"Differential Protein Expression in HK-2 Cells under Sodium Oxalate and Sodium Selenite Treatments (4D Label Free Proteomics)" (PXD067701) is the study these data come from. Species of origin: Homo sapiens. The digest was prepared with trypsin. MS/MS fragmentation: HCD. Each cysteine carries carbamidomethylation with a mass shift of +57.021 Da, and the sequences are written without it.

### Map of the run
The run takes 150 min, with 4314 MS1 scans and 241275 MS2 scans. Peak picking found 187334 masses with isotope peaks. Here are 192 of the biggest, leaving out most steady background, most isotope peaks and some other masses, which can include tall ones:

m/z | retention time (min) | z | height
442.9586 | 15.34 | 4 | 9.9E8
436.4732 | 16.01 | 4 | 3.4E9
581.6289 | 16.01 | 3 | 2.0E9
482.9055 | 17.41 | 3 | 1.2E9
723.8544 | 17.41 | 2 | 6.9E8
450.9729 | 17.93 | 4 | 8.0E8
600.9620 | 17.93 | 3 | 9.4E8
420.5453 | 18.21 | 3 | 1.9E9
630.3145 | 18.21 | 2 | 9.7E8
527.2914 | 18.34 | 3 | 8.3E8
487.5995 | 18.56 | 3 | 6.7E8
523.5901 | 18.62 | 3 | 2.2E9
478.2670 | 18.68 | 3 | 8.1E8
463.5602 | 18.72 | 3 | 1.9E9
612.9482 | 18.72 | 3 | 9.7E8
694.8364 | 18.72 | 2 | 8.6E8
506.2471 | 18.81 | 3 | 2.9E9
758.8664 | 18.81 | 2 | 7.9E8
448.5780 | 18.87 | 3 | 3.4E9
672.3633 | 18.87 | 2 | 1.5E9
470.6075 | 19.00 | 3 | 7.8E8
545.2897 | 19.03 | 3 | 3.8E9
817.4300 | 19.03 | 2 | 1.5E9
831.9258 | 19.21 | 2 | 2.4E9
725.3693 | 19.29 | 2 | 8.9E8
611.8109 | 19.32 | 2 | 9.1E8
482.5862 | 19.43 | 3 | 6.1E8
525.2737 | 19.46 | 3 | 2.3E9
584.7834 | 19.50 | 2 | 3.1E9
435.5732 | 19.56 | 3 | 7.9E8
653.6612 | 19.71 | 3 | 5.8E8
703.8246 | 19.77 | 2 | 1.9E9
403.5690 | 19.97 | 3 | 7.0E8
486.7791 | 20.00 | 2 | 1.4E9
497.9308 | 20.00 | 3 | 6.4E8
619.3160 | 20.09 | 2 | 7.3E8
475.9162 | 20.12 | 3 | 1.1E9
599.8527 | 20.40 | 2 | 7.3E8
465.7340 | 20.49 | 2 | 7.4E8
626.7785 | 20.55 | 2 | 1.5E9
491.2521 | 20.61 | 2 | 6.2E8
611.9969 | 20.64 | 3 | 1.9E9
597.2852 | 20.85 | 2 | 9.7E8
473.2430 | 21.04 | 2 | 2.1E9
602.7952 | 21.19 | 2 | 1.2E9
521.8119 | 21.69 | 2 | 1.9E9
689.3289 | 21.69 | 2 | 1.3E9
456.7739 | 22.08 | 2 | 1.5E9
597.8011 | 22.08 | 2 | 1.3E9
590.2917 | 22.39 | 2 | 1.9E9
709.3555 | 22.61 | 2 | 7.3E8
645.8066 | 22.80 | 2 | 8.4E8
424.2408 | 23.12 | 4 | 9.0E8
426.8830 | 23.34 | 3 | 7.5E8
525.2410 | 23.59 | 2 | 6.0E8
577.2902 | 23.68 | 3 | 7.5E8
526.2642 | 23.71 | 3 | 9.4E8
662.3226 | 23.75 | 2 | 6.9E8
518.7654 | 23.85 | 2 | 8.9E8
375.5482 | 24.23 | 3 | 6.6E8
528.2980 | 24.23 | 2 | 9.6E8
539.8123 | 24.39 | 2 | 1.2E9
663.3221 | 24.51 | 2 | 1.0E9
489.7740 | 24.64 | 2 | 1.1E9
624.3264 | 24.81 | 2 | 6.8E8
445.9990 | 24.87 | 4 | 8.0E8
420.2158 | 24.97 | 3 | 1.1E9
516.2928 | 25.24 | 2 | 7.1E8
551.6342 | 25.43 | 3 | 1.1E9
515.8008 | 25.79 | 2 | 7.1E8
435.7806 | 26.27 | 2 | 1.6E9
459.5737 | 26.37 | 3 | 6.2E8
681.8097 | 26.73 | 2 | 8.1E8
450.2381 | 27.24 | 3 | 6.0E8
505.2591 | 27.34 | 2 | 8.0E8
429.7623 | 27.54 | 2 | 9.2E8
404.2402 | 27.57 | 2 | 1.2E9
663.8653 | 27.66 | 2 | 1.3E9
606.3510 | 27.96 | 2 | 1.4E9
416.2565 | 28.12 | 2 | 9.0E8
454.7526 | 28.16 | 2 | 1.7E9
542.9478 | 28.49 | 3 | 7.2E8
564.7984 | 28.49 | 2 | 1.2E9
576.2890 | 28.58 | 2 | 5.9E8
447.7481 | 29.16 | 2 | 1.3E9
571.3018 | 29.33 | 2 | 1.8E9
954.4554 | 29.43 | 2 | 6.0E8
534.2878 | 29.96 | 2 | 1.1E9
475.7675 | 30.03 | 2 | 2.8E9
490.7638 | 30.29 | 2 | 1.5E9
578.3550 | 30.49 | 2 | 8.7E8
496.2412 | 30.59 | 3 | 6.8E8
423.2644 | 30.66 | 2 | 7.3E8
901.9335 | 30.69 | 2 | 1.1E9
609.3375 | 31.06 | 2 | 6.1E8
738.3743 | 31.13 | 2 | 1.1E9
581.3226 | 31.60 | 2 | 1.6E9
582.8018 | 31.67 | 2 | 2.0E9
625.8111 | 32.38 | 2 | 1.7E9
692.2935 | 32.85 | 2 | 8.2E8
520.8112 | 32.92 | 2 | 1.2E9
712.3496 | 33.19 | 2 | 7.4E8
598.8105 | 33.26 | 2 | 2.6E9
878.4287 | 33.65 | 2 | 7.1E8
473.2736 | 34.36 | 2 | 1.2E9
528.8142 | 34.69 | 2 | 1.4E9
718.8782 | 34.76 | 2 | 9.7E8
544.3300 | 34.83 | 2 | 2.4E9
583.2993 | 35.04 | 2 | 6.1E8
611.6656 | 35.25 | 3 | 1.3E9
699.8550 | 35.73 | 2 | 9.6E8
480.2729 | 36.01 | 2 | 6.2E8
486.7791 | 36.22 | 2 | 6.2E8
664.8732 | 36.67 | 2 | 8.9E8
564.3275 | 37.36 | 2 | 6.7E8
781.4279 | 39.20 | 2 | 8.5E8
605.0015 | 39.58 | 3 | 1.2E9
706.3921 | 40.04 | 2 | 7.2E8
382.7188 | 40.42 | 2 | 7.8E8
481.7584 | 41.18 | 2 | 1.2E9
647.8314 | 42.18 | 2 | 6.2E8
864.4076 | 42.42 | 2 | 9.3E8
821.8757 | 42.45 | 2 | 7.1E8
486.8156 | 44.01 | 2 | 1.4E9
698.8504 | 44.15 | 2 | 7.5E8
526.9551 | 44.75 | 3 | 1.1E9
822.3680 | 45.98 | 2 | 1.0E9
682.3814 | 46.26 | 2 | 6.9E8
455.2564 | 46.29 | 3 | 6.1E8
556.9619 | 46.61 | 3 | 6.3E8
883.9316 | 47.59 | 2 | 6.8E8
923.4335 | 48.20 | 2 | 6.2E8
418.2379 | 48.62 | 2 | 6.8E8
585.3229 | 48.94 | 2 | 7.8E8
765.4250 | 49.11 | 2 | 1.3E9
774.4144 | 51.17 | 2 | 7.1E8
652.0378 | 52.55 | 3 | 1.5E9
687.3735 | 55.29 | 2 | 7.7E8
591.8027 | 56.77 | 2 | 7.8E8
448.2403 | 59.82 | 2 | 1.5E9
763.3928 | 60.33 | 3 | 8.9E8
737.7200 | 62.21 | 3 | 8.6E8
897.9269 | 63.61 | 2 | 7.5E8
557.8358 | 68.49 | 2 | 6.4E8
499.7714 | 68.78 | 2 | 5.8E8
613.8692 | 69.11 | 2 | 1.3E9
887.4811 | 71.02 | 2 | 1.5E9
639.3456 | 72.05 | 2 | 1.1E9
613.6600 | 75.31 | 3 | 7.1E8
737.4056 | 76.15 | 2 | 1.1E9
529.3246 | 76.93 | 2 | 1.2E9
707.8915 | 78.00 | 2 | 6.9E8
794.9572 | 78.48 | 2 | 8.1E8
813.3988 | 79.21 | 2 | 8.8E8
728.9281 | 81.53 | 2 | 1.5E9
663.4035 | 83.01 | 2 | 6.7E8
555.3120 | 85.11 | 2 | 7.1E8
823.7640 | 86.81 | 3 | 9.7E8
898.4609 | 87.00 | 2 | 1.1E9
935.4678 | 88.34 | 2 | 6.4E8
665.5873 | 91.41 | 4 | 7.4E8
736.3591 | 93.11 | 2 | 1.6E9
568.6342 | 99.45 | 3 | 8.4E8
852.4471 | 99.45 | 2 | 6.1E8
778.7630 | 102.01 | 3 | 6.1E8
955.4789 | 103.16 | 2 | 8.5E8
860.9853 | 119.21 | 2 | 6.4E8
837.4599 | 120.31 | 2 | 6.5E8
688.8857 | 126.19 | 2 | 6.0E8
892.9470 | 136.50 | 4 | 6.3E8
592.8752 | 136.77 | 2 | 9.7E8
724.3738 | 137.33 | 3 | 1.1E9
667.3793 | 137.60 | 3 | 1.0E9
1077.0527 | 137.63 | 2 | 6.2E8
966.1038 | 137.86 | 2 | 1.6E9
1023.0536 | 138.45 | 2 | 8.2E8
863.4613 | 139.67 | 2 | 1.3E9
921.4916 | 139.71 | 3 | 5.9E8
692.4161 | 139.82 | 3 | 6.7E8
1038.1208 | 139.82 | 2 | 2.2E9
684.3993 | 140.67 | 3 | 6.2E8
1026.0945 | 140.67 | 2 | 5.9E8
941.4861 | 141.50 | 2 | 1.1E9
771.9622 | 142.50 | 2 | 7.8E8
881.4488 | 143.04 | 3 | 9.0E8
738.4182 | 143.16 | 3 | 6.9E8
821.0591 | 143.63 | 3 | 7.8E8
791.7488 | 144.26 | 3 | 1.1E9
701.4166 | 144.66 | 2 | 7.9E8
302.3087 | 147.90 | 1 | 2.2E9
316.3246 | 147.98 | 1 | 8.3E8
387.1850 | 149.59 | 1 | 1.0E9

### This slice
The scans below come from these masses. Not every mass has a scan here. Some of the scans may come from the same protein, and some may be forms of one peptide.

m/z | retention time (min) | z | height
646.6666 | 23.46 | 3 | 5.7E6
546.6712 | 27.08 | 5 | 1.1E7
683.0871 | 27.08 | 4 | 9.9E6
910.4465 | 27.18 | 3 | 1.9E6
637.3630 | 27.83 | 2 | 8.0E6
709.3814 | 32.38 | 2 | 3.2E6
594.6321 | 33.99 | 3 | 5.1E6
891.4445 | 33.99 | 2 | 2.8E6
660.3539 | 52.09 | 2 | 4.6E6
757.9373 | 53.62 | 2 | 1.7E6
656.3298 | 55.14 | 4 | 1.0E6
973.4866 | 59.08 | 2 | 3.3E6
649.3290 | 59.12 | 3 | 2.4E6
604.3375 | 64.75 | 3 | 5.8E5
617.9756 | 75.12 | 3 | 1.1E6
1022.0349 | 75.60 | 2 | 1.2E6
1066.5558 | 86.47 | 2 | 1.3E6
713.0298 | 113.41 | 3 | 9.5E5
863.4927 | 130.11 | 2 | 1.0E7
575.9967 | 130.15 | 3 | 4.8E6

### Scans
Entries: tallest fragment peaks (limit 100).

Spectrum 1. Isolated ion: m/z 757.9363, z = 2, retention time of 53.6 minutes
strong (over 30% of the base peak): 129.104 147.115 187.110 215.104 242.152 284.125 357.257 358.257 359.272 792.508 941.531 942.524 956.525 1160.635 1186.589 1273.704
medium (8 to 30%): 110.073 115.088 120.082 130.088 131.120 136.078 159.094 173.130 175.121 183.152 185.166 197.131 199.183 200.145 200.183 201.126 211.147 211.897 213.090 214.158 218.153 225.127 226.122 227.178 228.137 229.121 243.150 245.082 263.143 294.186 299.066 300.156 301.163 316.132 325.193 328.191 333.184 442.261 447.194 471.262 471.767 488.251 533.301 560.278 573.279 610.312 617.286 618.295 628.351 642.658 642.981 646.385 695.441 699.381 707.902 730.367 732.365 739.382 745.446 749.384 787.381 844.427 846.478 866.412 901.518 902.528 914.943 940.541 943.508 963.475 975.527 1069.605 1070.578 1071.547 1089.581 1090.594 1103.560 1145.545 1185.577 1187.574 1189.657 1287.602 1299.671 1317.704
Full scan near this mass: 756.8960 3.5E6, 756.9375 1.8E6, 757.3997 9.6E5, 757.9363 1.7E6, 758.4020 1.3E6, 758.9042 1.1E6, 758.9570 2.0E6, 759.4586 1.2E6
Peak annotations: b2 (242.15); y11 (1160.64); y12 (1273.70); y1-H2O (129.10); y1 (147.12); y5 (533.30); b2-NH3 (225.13); y6 (646.39); y8 (846.48); y9 (975.53); y2-NH3 (201.13); y2 (218.15); a2 (214.16); y3 (333.18); y1-NH3 (130.09); y7 (745.45); y12-H2O++ (628.35)
Possible peptides:
  IQIGQETVITVDAK (prob. 0.99)
From: Filamin-C (FLNC, Q14315)

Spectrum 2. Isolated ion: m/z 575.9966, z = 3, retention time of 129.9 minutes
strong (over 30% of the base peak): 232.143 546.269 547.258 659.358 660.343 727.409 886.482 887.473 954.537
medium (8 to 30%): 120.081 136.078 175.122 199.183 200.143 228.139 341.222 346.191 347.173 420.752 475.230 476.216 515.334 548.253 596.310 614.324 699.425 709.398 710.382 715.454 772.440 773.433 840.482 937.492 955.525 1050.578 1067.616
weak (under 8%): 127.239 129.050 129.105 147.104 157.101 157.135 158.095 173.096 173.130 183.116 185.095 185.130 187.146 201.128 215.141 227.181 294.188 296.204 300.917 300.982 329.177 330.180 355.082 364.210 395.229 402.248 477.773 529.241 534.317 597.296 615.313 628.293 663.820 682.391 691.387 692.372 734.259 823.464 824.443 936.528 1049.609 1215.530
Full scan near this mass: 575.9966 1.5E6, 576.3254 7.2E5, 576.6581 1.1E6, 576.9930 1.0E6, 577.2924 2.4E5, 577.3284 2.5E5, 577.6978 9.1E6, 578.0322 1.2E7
Peak annotations: y5 (546.27); b7 (727.41); y2 (232.14); y6 (659.36); b9 (954.54); y8 (886.48); b6 (614.32); y4 (475.23); b7-H2O (709.40); b8 (840.48); int(NL-CO) (200.14); int(NL) (228.14); b10 (1067.62); b7-NH3 (710.38); y3 (346.19); b6-H2O (596.31); y1 (175.12); int(NLI) (341.22); b9-NH3 (937.49); y7 (772.44); b10-NH3 (1050.58); b8-NH3 (823.46); b9-H2O (936.53); b2 (185.10); int(LA-CO) (157.14); b10-H2O (1049.61); b6-NH3 (597.30); a2 (157.10); int(LA) (185.13); y6++ (330.18); y5-NH3 (529.24); int(LT-CO) (187.15); y1-NH3 (158.10); int(LT) (215.14)
Possible peptides:
  SPLTTNLINLLAENGR (prob. 0.99)
From: ATP synthase peripheral stalk subunit OSCP, mitochondrial (ATP5PO, P48047)

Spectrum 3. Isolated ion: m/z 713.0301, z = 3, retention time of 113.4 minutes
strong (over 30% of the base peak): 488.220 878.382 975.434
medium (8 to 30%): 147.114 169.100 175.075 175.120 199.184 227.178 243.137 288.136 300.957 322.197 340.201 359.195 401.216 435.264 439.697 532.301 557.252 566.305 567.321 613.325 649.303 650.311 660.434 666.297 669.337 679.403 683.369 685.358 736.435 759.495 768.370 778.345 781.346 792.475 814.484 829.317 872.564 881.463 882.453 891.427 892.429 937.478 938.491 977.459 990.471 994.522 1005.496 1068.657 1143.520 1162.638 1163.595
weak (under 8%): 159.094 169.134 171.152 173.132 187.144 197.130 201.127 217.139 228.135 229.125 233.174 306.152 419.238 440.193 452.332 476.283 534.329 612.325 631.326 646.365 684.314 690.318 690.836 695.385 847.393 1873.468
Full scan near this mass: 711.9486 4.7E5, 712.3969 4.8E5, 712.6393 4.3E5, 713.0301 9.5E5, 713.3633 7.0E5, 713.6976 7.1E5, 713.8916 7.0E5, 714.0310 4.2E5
Peak annotations: y8++ (488.22); y8 (975.43); y7 (878.38); b11 (1162.64); b8 (881.46); y10 (1143.52); b7 (768.37); y1 (147.11); int(PFIAHI) (679.40); y3 (359.20); a2 (175.08); y7++ (439.70); y5 (666.30); y12++ (685.36); y16+++ (613.33); b6 (631.33)
Possible peptides:
  DSPFIAHILPAPPDCFPDK (prob. 0.90)
From: Filamin-C (FLNC, Q14315)

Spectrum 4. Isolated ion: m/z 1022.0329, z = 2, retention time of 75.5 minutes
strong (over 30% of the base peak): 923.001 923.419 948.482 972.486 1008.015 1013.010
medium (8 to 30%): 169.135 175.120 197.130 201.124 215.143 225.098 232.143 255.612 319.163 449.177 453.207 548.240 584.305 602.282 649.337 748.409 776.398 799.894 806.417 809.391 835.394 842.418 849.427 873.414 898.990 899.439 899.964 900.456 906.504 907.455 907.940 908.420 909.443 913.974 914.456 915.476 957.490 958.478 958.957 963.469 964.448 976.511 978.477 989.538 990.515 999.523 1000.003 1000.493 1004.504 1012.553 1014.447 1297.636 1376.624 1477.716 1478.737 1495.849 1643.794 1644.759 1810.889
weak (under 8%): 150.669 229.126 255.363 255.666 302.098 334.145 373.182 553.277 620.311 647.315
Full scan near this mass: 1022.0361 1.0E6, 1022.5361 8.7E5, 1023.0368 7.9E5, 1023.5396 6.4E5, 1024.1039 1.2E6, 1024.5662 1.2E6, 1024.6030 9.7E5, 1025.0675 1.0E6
Peak annotations: none
Possible peptides: not identified

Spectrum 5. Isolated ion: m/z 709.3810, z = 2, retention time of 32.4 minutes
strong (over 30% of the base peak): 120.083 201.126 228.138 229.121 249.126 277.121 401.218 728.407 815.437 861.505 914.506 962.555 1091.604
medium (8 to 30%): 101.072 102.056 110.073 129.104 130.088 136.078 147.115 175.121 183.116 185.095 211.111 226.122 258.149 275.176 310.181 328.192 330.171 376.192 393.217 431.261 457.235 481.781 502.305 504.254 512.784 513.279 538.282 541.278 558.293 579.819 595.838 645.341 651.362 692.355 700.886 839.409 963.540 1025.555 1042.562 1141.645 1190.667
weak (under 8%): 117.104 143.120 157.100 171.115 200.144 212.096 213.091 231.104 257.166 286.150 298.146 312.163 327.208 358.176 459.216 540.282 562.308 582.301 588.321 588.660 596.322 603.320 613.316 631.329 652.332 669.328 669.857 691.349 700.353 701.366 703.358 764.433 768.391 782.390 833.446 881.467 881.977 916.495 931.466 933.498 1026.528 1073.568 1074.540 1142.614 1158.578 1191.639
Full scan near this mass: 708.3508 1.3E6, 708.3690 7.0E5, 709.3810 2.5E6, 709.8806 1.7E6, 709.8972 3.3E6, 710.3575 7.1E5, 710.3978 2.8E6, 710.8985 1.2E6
Peak annotations: b2 (277.12); y8 (815.44); y7 (728.41); y9 (914.51); int(AGV) (228.14); a2 (249.13); imm. F (120.08); y4 (431.26); y1-H2O (129.10); b3 (376.19); y10-NH3 (1025.56); b4 (504.25); y10 (1042.56); y1 (147.12); y11 (1141.65); y5 (502.31); imm. Q (101.07); imm. E (102.06); y10-H2O++ (512.78); y2-NH3 (258.15); y1-NH3 (130.09); y2 (275.18); y10-NH3++ (513.28); int(VQV) (327.21); b5 (603.32); b3-H2O (358.18); y2-H2O (257.17); int(PEA) (298.15); y11-H2O++ (562.31)
Possible peptides:
  FEVQVSPEAGVQK (prob. 0.99)
From: Filamin-C (FLNC, Q14315)

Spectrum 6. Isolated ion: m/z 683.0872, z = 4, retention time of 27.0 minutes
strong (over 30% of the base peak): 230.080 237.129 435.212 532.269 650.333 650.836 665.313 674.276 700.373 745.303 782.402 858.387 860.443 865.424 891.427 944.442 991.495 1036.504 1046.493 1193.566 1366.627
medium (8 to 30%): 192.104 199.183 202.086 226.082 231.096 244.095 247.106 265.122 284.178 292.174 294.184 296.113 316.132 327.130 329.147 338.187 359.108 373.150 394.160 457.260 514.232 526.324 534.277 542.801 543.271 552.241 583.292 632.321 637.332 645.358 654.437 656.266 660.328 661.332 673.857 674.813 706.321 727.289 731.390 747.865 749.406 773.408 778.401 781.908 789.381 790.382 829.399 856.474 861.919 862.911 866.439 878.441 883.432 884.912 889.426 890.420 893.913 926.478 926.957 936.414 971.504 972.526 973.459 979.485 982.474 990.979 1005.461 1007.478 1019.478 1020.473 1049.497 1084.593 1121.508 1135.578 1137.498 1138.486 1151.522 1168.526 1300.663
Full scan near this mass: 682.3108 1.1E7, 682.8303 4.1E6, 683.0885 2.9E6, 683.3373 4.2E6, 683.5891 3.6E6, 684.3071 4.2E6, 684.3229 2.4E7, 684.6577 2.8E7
Peak annotations: y11++ (650.84); b7 (650.33); y12++ (700.37); b9-H2O (860.44); y11 (1300.66); y13++ (781.91); b8 (749.41); y9-NH3++ (534.28); b7-H2O (632.32); y8 (971.50); y14++ (861.92); b9 (878.44); b3 (338.19); y16++ (990.98); y9 (1084.59); y7 (856.47); y4 (526.32); b13-H2O++ (706.32); y9++ (542.80); b8-H2O (731.39); b10 (1007.48)
Possible peptides:
  VHTPSGAVEECYVSELDSDKHTIR (prob. 0.90)
From: Filamin-C (FLNC, Q14315)

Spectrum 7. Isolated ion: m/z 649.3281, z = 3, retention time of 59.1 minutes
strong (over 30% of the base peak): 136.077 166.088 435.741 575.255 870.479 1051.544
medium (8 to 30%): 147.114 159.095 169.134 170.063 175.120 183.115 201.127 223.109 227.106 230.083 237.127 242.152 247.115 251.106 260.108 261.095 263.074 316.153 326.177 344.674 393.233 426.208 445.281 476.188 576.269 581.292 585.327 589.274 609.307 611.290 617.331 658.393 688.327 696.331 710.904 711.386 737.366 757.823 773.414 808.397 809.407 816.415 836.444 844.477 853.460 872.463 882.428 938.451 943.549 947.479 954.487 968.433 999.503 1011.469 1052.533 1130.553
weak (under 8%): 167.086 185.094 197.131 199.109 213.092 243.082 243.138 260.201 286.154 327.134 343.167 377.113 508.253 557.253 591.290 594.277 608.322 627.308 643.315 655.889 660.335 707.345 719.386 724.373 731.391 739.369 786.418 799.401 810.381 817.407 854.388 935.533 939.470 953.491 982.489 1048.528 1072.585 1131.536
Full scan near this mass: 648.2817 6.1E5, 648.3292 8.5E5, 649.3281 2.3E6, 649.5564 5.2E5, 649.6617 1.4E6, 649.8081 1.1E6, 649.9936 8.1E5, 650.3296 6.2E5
Peak annotations: y8 (870.48); b5 (575.26); y8++ (435.74); y1 (147.11); b4 (476.19); y6 (658.39); y7 (773.41); b6 (688.33); y9 (999.50); b2 (260.11); y10 (1130.55); y4 (445.28); int(SEV) (316.15); y8-NH3 (853.46); y9-NH3 (982.49); b5-H2O (557.25); int(PDN) (327.13); parent-H2O+++ (643.32); y2 (260.20); int(CSE) (377.11)
Possible peptides:
  VCSEVLQMEPDNVNALK (prob. 0.99)
From: DnaJ homolog subfamily C member 3 (DNAJC3, Q13217)

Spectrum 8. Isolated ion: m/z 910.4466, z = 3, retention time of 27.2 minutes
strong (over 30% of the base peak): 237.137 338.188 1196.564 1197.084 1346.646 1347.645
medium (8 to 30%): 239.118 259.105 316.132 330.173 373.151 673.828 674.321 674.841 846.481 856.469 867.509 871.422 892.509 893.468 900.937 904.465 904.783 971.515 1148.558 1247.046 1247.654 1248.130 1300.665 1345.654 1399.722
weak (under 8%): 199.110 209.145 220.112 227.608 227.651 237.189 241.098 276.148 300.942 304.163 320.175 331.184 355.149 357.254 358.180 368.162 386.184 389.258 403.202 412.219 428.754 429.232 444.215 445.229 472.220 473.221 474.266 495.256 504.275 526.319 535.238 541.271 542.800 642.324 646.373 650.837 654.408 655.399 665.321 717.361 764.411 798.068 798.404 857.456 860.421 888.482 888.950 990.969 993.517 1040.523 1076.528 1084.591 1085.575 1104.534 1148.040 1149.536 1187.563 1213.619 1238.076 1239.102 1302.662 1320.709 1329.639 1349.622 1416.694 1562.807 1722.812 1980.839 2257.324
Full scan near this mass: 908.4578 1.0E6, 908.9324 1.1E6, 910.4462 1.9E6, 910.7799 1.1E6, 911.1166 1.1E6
The same neutral mass as scan 6, in a different charge state and at about the same time. Recurring here: that scan's y4, y7, y8, y9, y9++, y11, y11++ and y16++.
Peak annotations: b2 (237.14); y21++ (1196.56); b3 (338.19); y11 (1300.67); parent-NH3+++ (904.78); y8 (971.52); y7 (856.47); y12 (1399.72); int(SEL) (330.17); y10 (1213.62); y9 (1084.59); y5 (654.41); b3-H2O (320.18); a2 (209.15); b11-H2O (1149.54); y19++ (1104.53); y11++ (650.84); y22-H2O++ (1238.08); y21-H2O++ (1187.56); y4 (526.32); y13 (1562.81); y20++ (1148.04); y3 (389.26); b9-H2O (860.42); y14 (1722.81); y16++ (990.97); int(PSGAVE) (541.27); y9++ (542.80); y11-NH3++ (642.32)
Possible peptides:
  VHTPSGAVEECYVSELDSDKHTIR (prob. 0.99)
From: Filamin-C (FLNC, Q14315)

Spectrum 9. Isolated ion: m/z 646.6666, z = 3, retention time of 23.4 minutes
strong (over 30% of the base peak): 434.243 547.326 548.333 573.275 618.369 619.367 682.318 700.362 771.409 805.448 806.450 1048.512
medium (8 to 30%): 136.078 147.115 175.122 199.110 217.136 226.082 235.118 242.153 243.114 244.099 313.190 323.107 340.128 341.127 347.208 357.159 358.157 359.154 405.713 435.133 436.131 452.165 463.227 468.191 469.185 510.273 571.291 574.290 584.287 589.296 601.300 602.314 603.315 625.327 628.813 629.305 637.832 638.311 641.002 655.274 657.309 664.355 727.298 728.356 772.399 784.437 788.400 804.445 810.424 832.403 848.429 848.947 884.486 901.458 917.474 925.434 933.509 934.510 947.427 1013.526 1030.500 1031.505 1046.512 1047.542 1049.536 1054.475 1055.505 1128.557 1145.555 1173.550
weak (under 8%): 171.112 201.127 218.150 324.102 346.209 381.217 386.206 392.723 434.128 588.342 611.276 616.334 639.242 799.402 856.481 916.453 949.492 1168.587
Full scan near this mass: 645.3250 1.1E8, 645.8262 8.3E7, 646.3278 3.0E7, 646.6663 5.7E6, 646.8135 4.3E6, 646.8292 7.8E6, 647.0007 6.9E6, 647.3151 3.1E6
Peak annotations: b8-NH3++ (434.24); b7 (771.41); y6 (682.32); b6 (700.36); y1 (175.12); b5 (601.30); y8 (925.43); b10 (1128.56); y9 (1054.48); b8 (884.49); b9 (1013.53); y8++ (463.23); y4 (510.27); y10++ (584.29); y7 (810.42); y7++ (405.71); b7++ (386.21)
Possible peptides:
  RDTVEVALEDKGDSTFR (prob. 0.99)
From: Filamin-C (FLNC, Q14315)

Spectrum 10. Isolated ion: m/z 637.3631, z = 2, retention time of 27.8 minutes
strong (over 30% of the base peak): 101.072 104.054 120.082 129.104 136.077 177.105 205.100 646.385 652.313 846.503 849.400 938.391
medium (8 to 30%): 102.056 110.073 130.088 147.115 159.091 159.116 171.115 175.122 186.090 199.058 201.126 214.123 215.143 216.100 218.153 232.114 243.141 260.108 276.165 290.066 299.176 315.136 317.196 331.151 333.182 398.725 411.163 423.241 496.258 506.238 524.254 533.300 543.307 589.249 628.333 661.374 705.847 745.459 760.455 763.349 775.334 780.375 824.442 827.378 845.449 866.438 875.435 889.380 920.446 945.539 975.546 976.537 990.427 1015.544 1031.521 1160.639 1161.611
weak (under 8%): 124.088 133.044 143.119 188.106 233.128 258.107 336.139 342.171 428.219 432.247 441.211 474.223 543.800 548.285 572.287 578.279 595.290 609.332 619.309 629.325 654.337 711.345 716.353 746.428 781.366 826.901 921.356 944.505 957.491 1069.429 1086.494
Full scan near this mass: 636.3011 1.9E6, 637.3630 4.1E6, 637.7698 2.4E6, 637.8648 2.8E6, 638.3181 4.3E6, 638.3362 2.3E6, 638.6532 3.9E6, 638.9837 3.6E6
Compared with scan 1, this peptide measures about 241.15 Da lighter. The peaks in common include scan 1's y1, y2, y3, y5, y6, y7, y9 and y11.
Peak annotations: imm. Q (101.07); y1-H2O (129.10); y6 (646.39); y8 (846.50); y1 (147.12); y5 (533.30); y9 (975.55); y2 (218.15); y11 (1160.64); y3 (333.18); y7 (745.46); b3 (299.18); y10-H2O++ (543.31); b2 (171.12); y1-NH3 (130.09); b6 (628.33); y2-NH3 (201.13); imm. E (102.06); int(GQE) (315.14); y10-NH3++ (543.80); y4 (432.25); a2 (143.12); b4 (428.22)
Possible peptides:
  IGQETVITVDAK (prob. 0.99)
From: Filamin-C (FLNC, Q14315)

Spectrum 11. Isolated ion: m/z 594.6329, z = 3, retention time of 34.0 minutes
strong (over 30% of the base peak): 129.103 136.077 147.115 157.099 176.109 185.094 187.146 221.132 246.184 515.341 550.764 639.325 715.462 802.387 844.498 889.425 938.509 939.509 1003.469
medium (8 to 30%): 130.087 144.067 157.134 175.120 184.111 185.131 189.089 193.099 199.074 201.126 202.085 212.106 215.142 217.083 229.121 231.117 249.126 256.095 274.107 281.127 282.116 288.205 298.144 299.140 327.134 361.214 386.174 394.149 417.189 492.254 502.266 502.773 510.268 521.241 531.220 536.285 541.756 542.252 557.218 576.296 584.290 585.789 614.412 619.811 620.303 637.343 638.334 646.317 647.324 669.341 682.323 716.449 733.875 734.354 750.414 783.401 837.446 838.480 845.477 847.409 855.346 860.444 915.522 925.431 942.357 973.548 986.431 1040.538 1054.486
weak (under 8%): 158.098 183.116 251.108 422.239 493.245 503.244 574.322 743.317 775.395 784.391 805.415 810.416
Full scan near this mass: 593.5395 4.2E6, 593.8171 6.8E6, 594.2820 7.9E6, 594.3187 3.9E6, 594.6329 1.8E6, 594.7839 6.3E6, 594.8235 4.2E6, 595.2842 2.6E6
Relative to scan 9, the neutral mass is about 156.10 Da lighter. Recurring here: scan 9's y1, y4, y6, y7, y9 and y10++.
Peak annotations: y11++ (619.81); y4-H2O (492.25); a2 (189.09); y12++ (669.34); b2 (217.08); y1 (175.12); y14++ (783.40); y6 (682.32); b3-H2O (298.14); y10++ (584.29); b2-H2O (199.07); y9 (1054.49); y4 (510.27); y7 (810.42); y4-NH3 (493.25)
Possible peptides:
  DTVEVALEDKGDSTFR (prob. 0.90)
From: Filamin-C (FLNC, Q14315)

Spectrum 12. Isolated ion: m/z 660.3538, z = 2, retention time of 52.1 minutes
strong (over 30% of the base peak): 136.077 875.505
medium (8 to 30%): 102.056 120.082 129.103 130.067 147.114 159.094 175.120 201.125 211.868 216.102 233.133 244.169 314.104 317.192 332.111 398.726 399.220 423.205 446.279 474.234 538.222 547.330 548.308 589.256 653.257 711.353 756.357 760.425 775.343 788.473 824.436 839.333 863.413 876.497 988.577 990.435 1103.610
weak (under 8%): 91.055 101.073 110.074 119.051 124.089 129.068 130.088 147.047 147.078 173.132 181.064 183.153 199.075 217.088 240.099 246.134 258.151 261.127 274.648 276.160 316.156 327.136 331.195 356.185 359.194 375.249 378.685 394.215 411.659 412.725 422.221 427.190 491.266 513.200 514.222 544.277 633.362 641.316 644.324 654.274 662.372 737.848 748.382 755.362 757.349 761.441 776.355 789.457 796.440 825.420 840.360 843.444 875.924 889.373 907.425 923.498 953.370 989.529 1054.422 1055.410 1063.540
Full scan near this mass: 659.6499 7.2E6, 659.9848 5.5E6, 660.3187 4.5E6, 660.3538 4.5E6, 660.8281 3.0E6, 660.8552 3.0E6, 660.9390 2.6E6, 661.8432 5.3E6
Peak annotations: y8 (875.51); y5 (547.33); b3 (332.11); y7 (788.47); b7-NH3 (756.36); b3-H2O (314.10); y10 (1103.61); y1 (175.12); a1 (102.06); y4 (446.28); y9 (988.58); b7-H2O (755.36); b2-H2O (199.08); imm. Q (101.07); b4-H2O (427.19); b2 (217.09); b5-H2O (514.22)
Possible peptides:
  ESDLSQLTASIR (prob. 0.99)
From: Filamin-C (FLNC, Q14315)

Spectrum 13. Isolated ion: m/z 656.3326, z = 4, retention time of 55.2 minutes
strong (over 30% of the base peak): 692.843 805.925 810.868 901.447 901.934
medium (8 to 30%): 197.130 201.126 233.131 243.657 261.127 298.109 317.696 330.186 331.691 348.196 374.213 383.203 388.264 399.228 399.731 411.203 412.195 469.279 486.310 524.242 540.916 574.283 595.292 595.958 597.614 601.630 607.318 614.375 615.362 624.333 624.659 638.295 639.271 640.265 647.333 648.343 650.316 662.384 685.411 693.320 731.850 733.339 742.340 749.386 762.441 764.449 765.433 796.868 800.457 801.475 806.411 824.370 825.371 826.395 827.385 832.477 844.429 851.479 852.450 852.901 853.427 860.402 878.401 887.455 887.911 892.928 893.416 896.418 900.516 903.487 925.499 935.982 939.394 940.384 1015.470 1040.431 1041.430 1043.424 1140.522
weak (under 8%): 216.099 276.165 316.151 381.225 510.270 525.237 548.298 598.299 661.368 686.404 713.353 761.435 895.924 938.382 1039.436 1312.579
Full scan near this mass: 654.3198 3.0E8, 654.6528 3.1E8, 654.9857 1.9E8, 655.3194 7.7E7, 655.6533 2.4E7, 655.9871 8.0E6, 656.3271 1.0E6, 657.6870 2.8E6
Peak annotations: none
Possible peptides: unassigned

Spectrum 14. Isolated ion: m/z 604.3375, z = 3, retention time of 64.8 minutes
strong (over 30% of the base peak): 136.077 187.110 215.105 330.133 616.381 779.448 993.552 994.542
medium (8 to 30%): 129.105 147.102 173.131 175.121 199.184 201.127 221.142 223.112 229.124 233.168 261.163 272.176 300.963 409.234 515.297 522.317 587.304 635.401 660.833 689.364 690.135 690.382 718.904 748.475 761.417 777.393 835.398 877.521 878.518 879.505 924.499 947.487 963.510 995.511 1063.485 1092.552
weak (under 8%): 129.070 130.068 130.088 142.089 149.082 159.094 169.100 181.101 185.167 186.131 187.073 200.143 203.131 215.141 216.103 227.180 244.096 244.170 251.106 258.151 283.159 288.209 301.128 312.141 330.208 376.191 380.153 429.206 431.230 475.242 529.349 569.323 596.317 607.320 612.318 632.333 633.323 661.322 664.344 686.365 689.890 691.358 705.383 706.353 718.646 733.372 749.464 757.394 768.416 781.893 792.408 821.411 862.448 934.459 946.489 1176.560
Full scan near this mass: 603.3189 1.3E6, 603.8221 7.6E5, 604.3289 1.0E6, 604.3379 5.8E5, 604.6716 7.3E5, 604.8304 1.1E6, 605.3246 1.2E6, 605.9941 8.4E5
Peak annotations: imm. Y (136.08); y1 (175.12); y4 (522.32); y5 (635.40); y2 (272.18); b13-H2O++ (761.42); b9 (1063.49); y7 (877.52); y6 (748.48); y3 (409.23); b7 (835.40); b8 (934.46); b6 (706.35); b10 (1176.56)
Possible peptides:
  KYGEVEEVEILLHPR (prob. 0.90)
From: Histone-lysine N-methyltransferase SETD1A (SETD1A, O15047)
Likely interfering peptide: DVDVYSQILR (2+), giving b2 (215.11); b3 (330.13); y4 (529.35); y5 (616.38); y6 (779.45); y7 (878.52)

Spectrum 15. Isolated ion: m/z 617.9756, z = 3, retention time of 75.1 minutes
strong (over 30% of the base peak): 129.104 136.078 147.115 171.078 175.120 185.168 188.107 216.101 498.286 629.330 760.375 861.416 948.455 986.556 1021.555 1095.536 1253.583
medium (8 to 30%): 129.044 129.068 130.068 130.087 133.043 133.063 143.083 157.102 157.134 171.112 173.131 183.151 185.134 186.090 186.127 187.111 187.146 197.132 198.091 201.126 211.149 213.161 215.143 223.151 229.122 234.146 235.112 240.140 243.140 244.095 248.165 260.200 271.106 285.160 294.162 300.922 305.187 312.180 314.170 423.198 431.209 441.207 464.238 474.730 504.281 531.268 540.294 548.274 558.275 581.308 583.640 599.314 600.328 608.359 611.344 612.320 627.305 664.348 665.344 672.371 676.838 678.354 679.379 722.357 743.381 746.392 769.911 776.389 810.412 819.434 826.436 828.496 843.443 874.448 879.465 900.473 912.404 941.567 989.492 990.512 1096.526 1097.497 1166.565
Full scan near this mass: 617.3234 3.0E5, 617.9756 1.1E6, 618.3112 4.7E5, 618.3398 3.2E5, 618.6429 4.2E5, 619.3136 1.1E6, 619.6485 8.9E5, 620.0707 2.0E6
Peak annotations: y8 (948.46); y5 (629.33); y1 (175.12); y9 (1095.54); y7 (861.42); y4 (498.29); y11 (1253.58); y6 (760.38); a2 (188.11); b2 (216.10); int(QGV) (285.16); y11++ (627.31); y2 (312.18); y10 (1166.57); b2-H2O (198.09); y15-NH3++ (810.41); y8++ (474.73); y7++ (431.21); y9++ (548.27); b6-H2O (581.31); y12++ (676.84); b6 (599.31)
Possible peptides:
  NTQGVVSAFSTMMSVHR (prob. 0.99)
From: ATP synthase peripheral stalk subunit OSCP, mitochondrial (ATP5PO, P48047)

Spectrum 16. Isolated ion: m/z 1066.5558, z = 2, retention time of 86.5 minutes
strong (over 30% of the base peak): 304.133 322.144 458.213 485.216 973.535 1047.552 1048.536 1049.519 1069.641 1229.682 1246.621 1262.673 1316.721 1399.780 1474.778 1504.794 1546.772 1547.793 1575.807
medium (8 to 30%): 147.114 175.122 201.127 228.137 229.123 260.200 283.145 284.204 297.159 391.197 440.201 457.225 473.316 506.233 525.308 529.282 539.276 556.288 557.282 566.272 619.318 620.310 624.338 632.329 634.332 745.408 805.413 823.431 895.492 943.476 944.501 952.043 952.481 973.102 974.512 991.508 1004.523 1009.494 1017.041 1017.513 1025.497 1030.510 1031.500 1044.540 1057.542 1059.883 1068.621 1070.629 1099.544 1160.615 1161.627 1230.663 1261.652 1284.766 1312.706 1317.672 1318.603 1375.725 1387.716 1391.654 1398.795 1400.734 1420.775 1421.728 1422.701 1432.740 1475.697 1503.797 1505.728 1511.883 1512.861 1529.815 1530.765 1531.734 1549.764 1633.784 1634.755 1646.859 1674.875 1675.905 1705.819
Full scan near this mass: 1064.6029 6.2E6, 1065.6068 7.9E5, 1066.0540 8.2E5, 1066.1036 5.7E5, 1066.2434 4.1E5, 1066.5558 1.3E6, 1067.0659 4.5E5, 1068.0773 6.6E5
Peak annotations: y15 (1575.81); y11 (1229.68); y12 (1316.72); y14 (1474.78); b4 (458.21); b5 (557.28); y13 (1387.72); parent-H2O++ (1057.54); y2 (260.20); y16 (1674.88); b4-H2O (440.20); b5-H2O (539.28); a5 (529.28); y1 (147.11)
Possible peptides:
  VPCTVTSASPLEEATLSELK (prob. 0.65)
From: ATP synthase peripheral stalk subunit OSCP, mitochondrial (ATP5PO, P48047), if the peptide is right

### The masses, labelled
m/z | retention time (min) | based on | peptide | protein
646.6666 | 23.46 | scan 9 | RDTVEVALEDKGDSTFR | FLNC
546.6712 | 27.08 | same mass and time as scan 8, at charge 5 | VHTPSGAVEECYVSELDSDKHTIR | FLNC
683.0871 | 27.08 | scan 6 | VHTPSGAVEECYVSELDSDKHTIR | FLNC
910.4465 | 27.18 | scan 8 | VHTPSGAVEECYVSELDSDKHTIR | FLNC
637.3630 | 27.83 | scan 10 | IGQETVITVDAK | FLNC
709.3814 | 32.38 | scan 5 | FEVQVSPEAGVQK | FLNC
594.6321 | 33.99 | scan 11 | DTVEVALEDKGDSTFR | FLNC
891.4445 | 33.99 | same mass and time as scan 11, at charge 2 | DTVEVALEDKGDSTFR | FLNC
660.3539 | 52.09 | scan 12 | ESDLSQLTASIR | FLNC
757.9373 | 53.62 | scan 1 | IQIGQETVITVDAK | FLNC
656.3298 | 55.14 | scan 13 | not assigned | -
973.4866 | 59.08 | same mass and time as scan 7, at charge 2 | VCSEVLQMEPDNVNALK | DNAJC3
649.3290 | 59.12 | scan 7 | VCSEVLQMEPDNVNALK | DNAJC3
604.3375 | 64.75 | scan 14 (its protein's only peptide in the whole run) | KYGEVEEVEILLHPR | SETD1A (rests on one peptide)
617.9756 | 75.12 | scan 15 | NTQGVVSAFSTMMSVHR | ATP5PO
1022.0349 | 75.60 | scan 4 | not assigned | -
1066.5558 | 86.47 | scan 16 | VPCTVTSASPLEEATLSELK (uncertain) | ATP5PO, if the peptide is right
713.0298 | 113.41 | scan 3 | DSPFIAHILPAPPDCFPDK | FLNC
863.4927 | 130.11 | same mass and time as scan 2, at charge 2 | SPLTTNLINLLAENGR | ATP5PO
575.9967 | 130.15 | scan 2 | SPLTTNLINLLAENGR | ATP5PO

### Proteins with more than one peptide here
- Scans 1, 3, 5, 6, 8, 9, 10, 11 and 12: 8 peptides of Filamin-C (FLNC, Q14315). These scans cover residues 421-437, 561-573, 651-669, 1658-1671, 1971-1982 and 2444-2467 of its 2725 residues.
- Scans 2 and 15: 2 peptides of ATP synthase peripheral stalk subunit OSCP, mitochondrial (ATP5PO, P48047). These scans cover residues 102-117 and 120-136 of its 213 residues. Scan 16 may belong here too.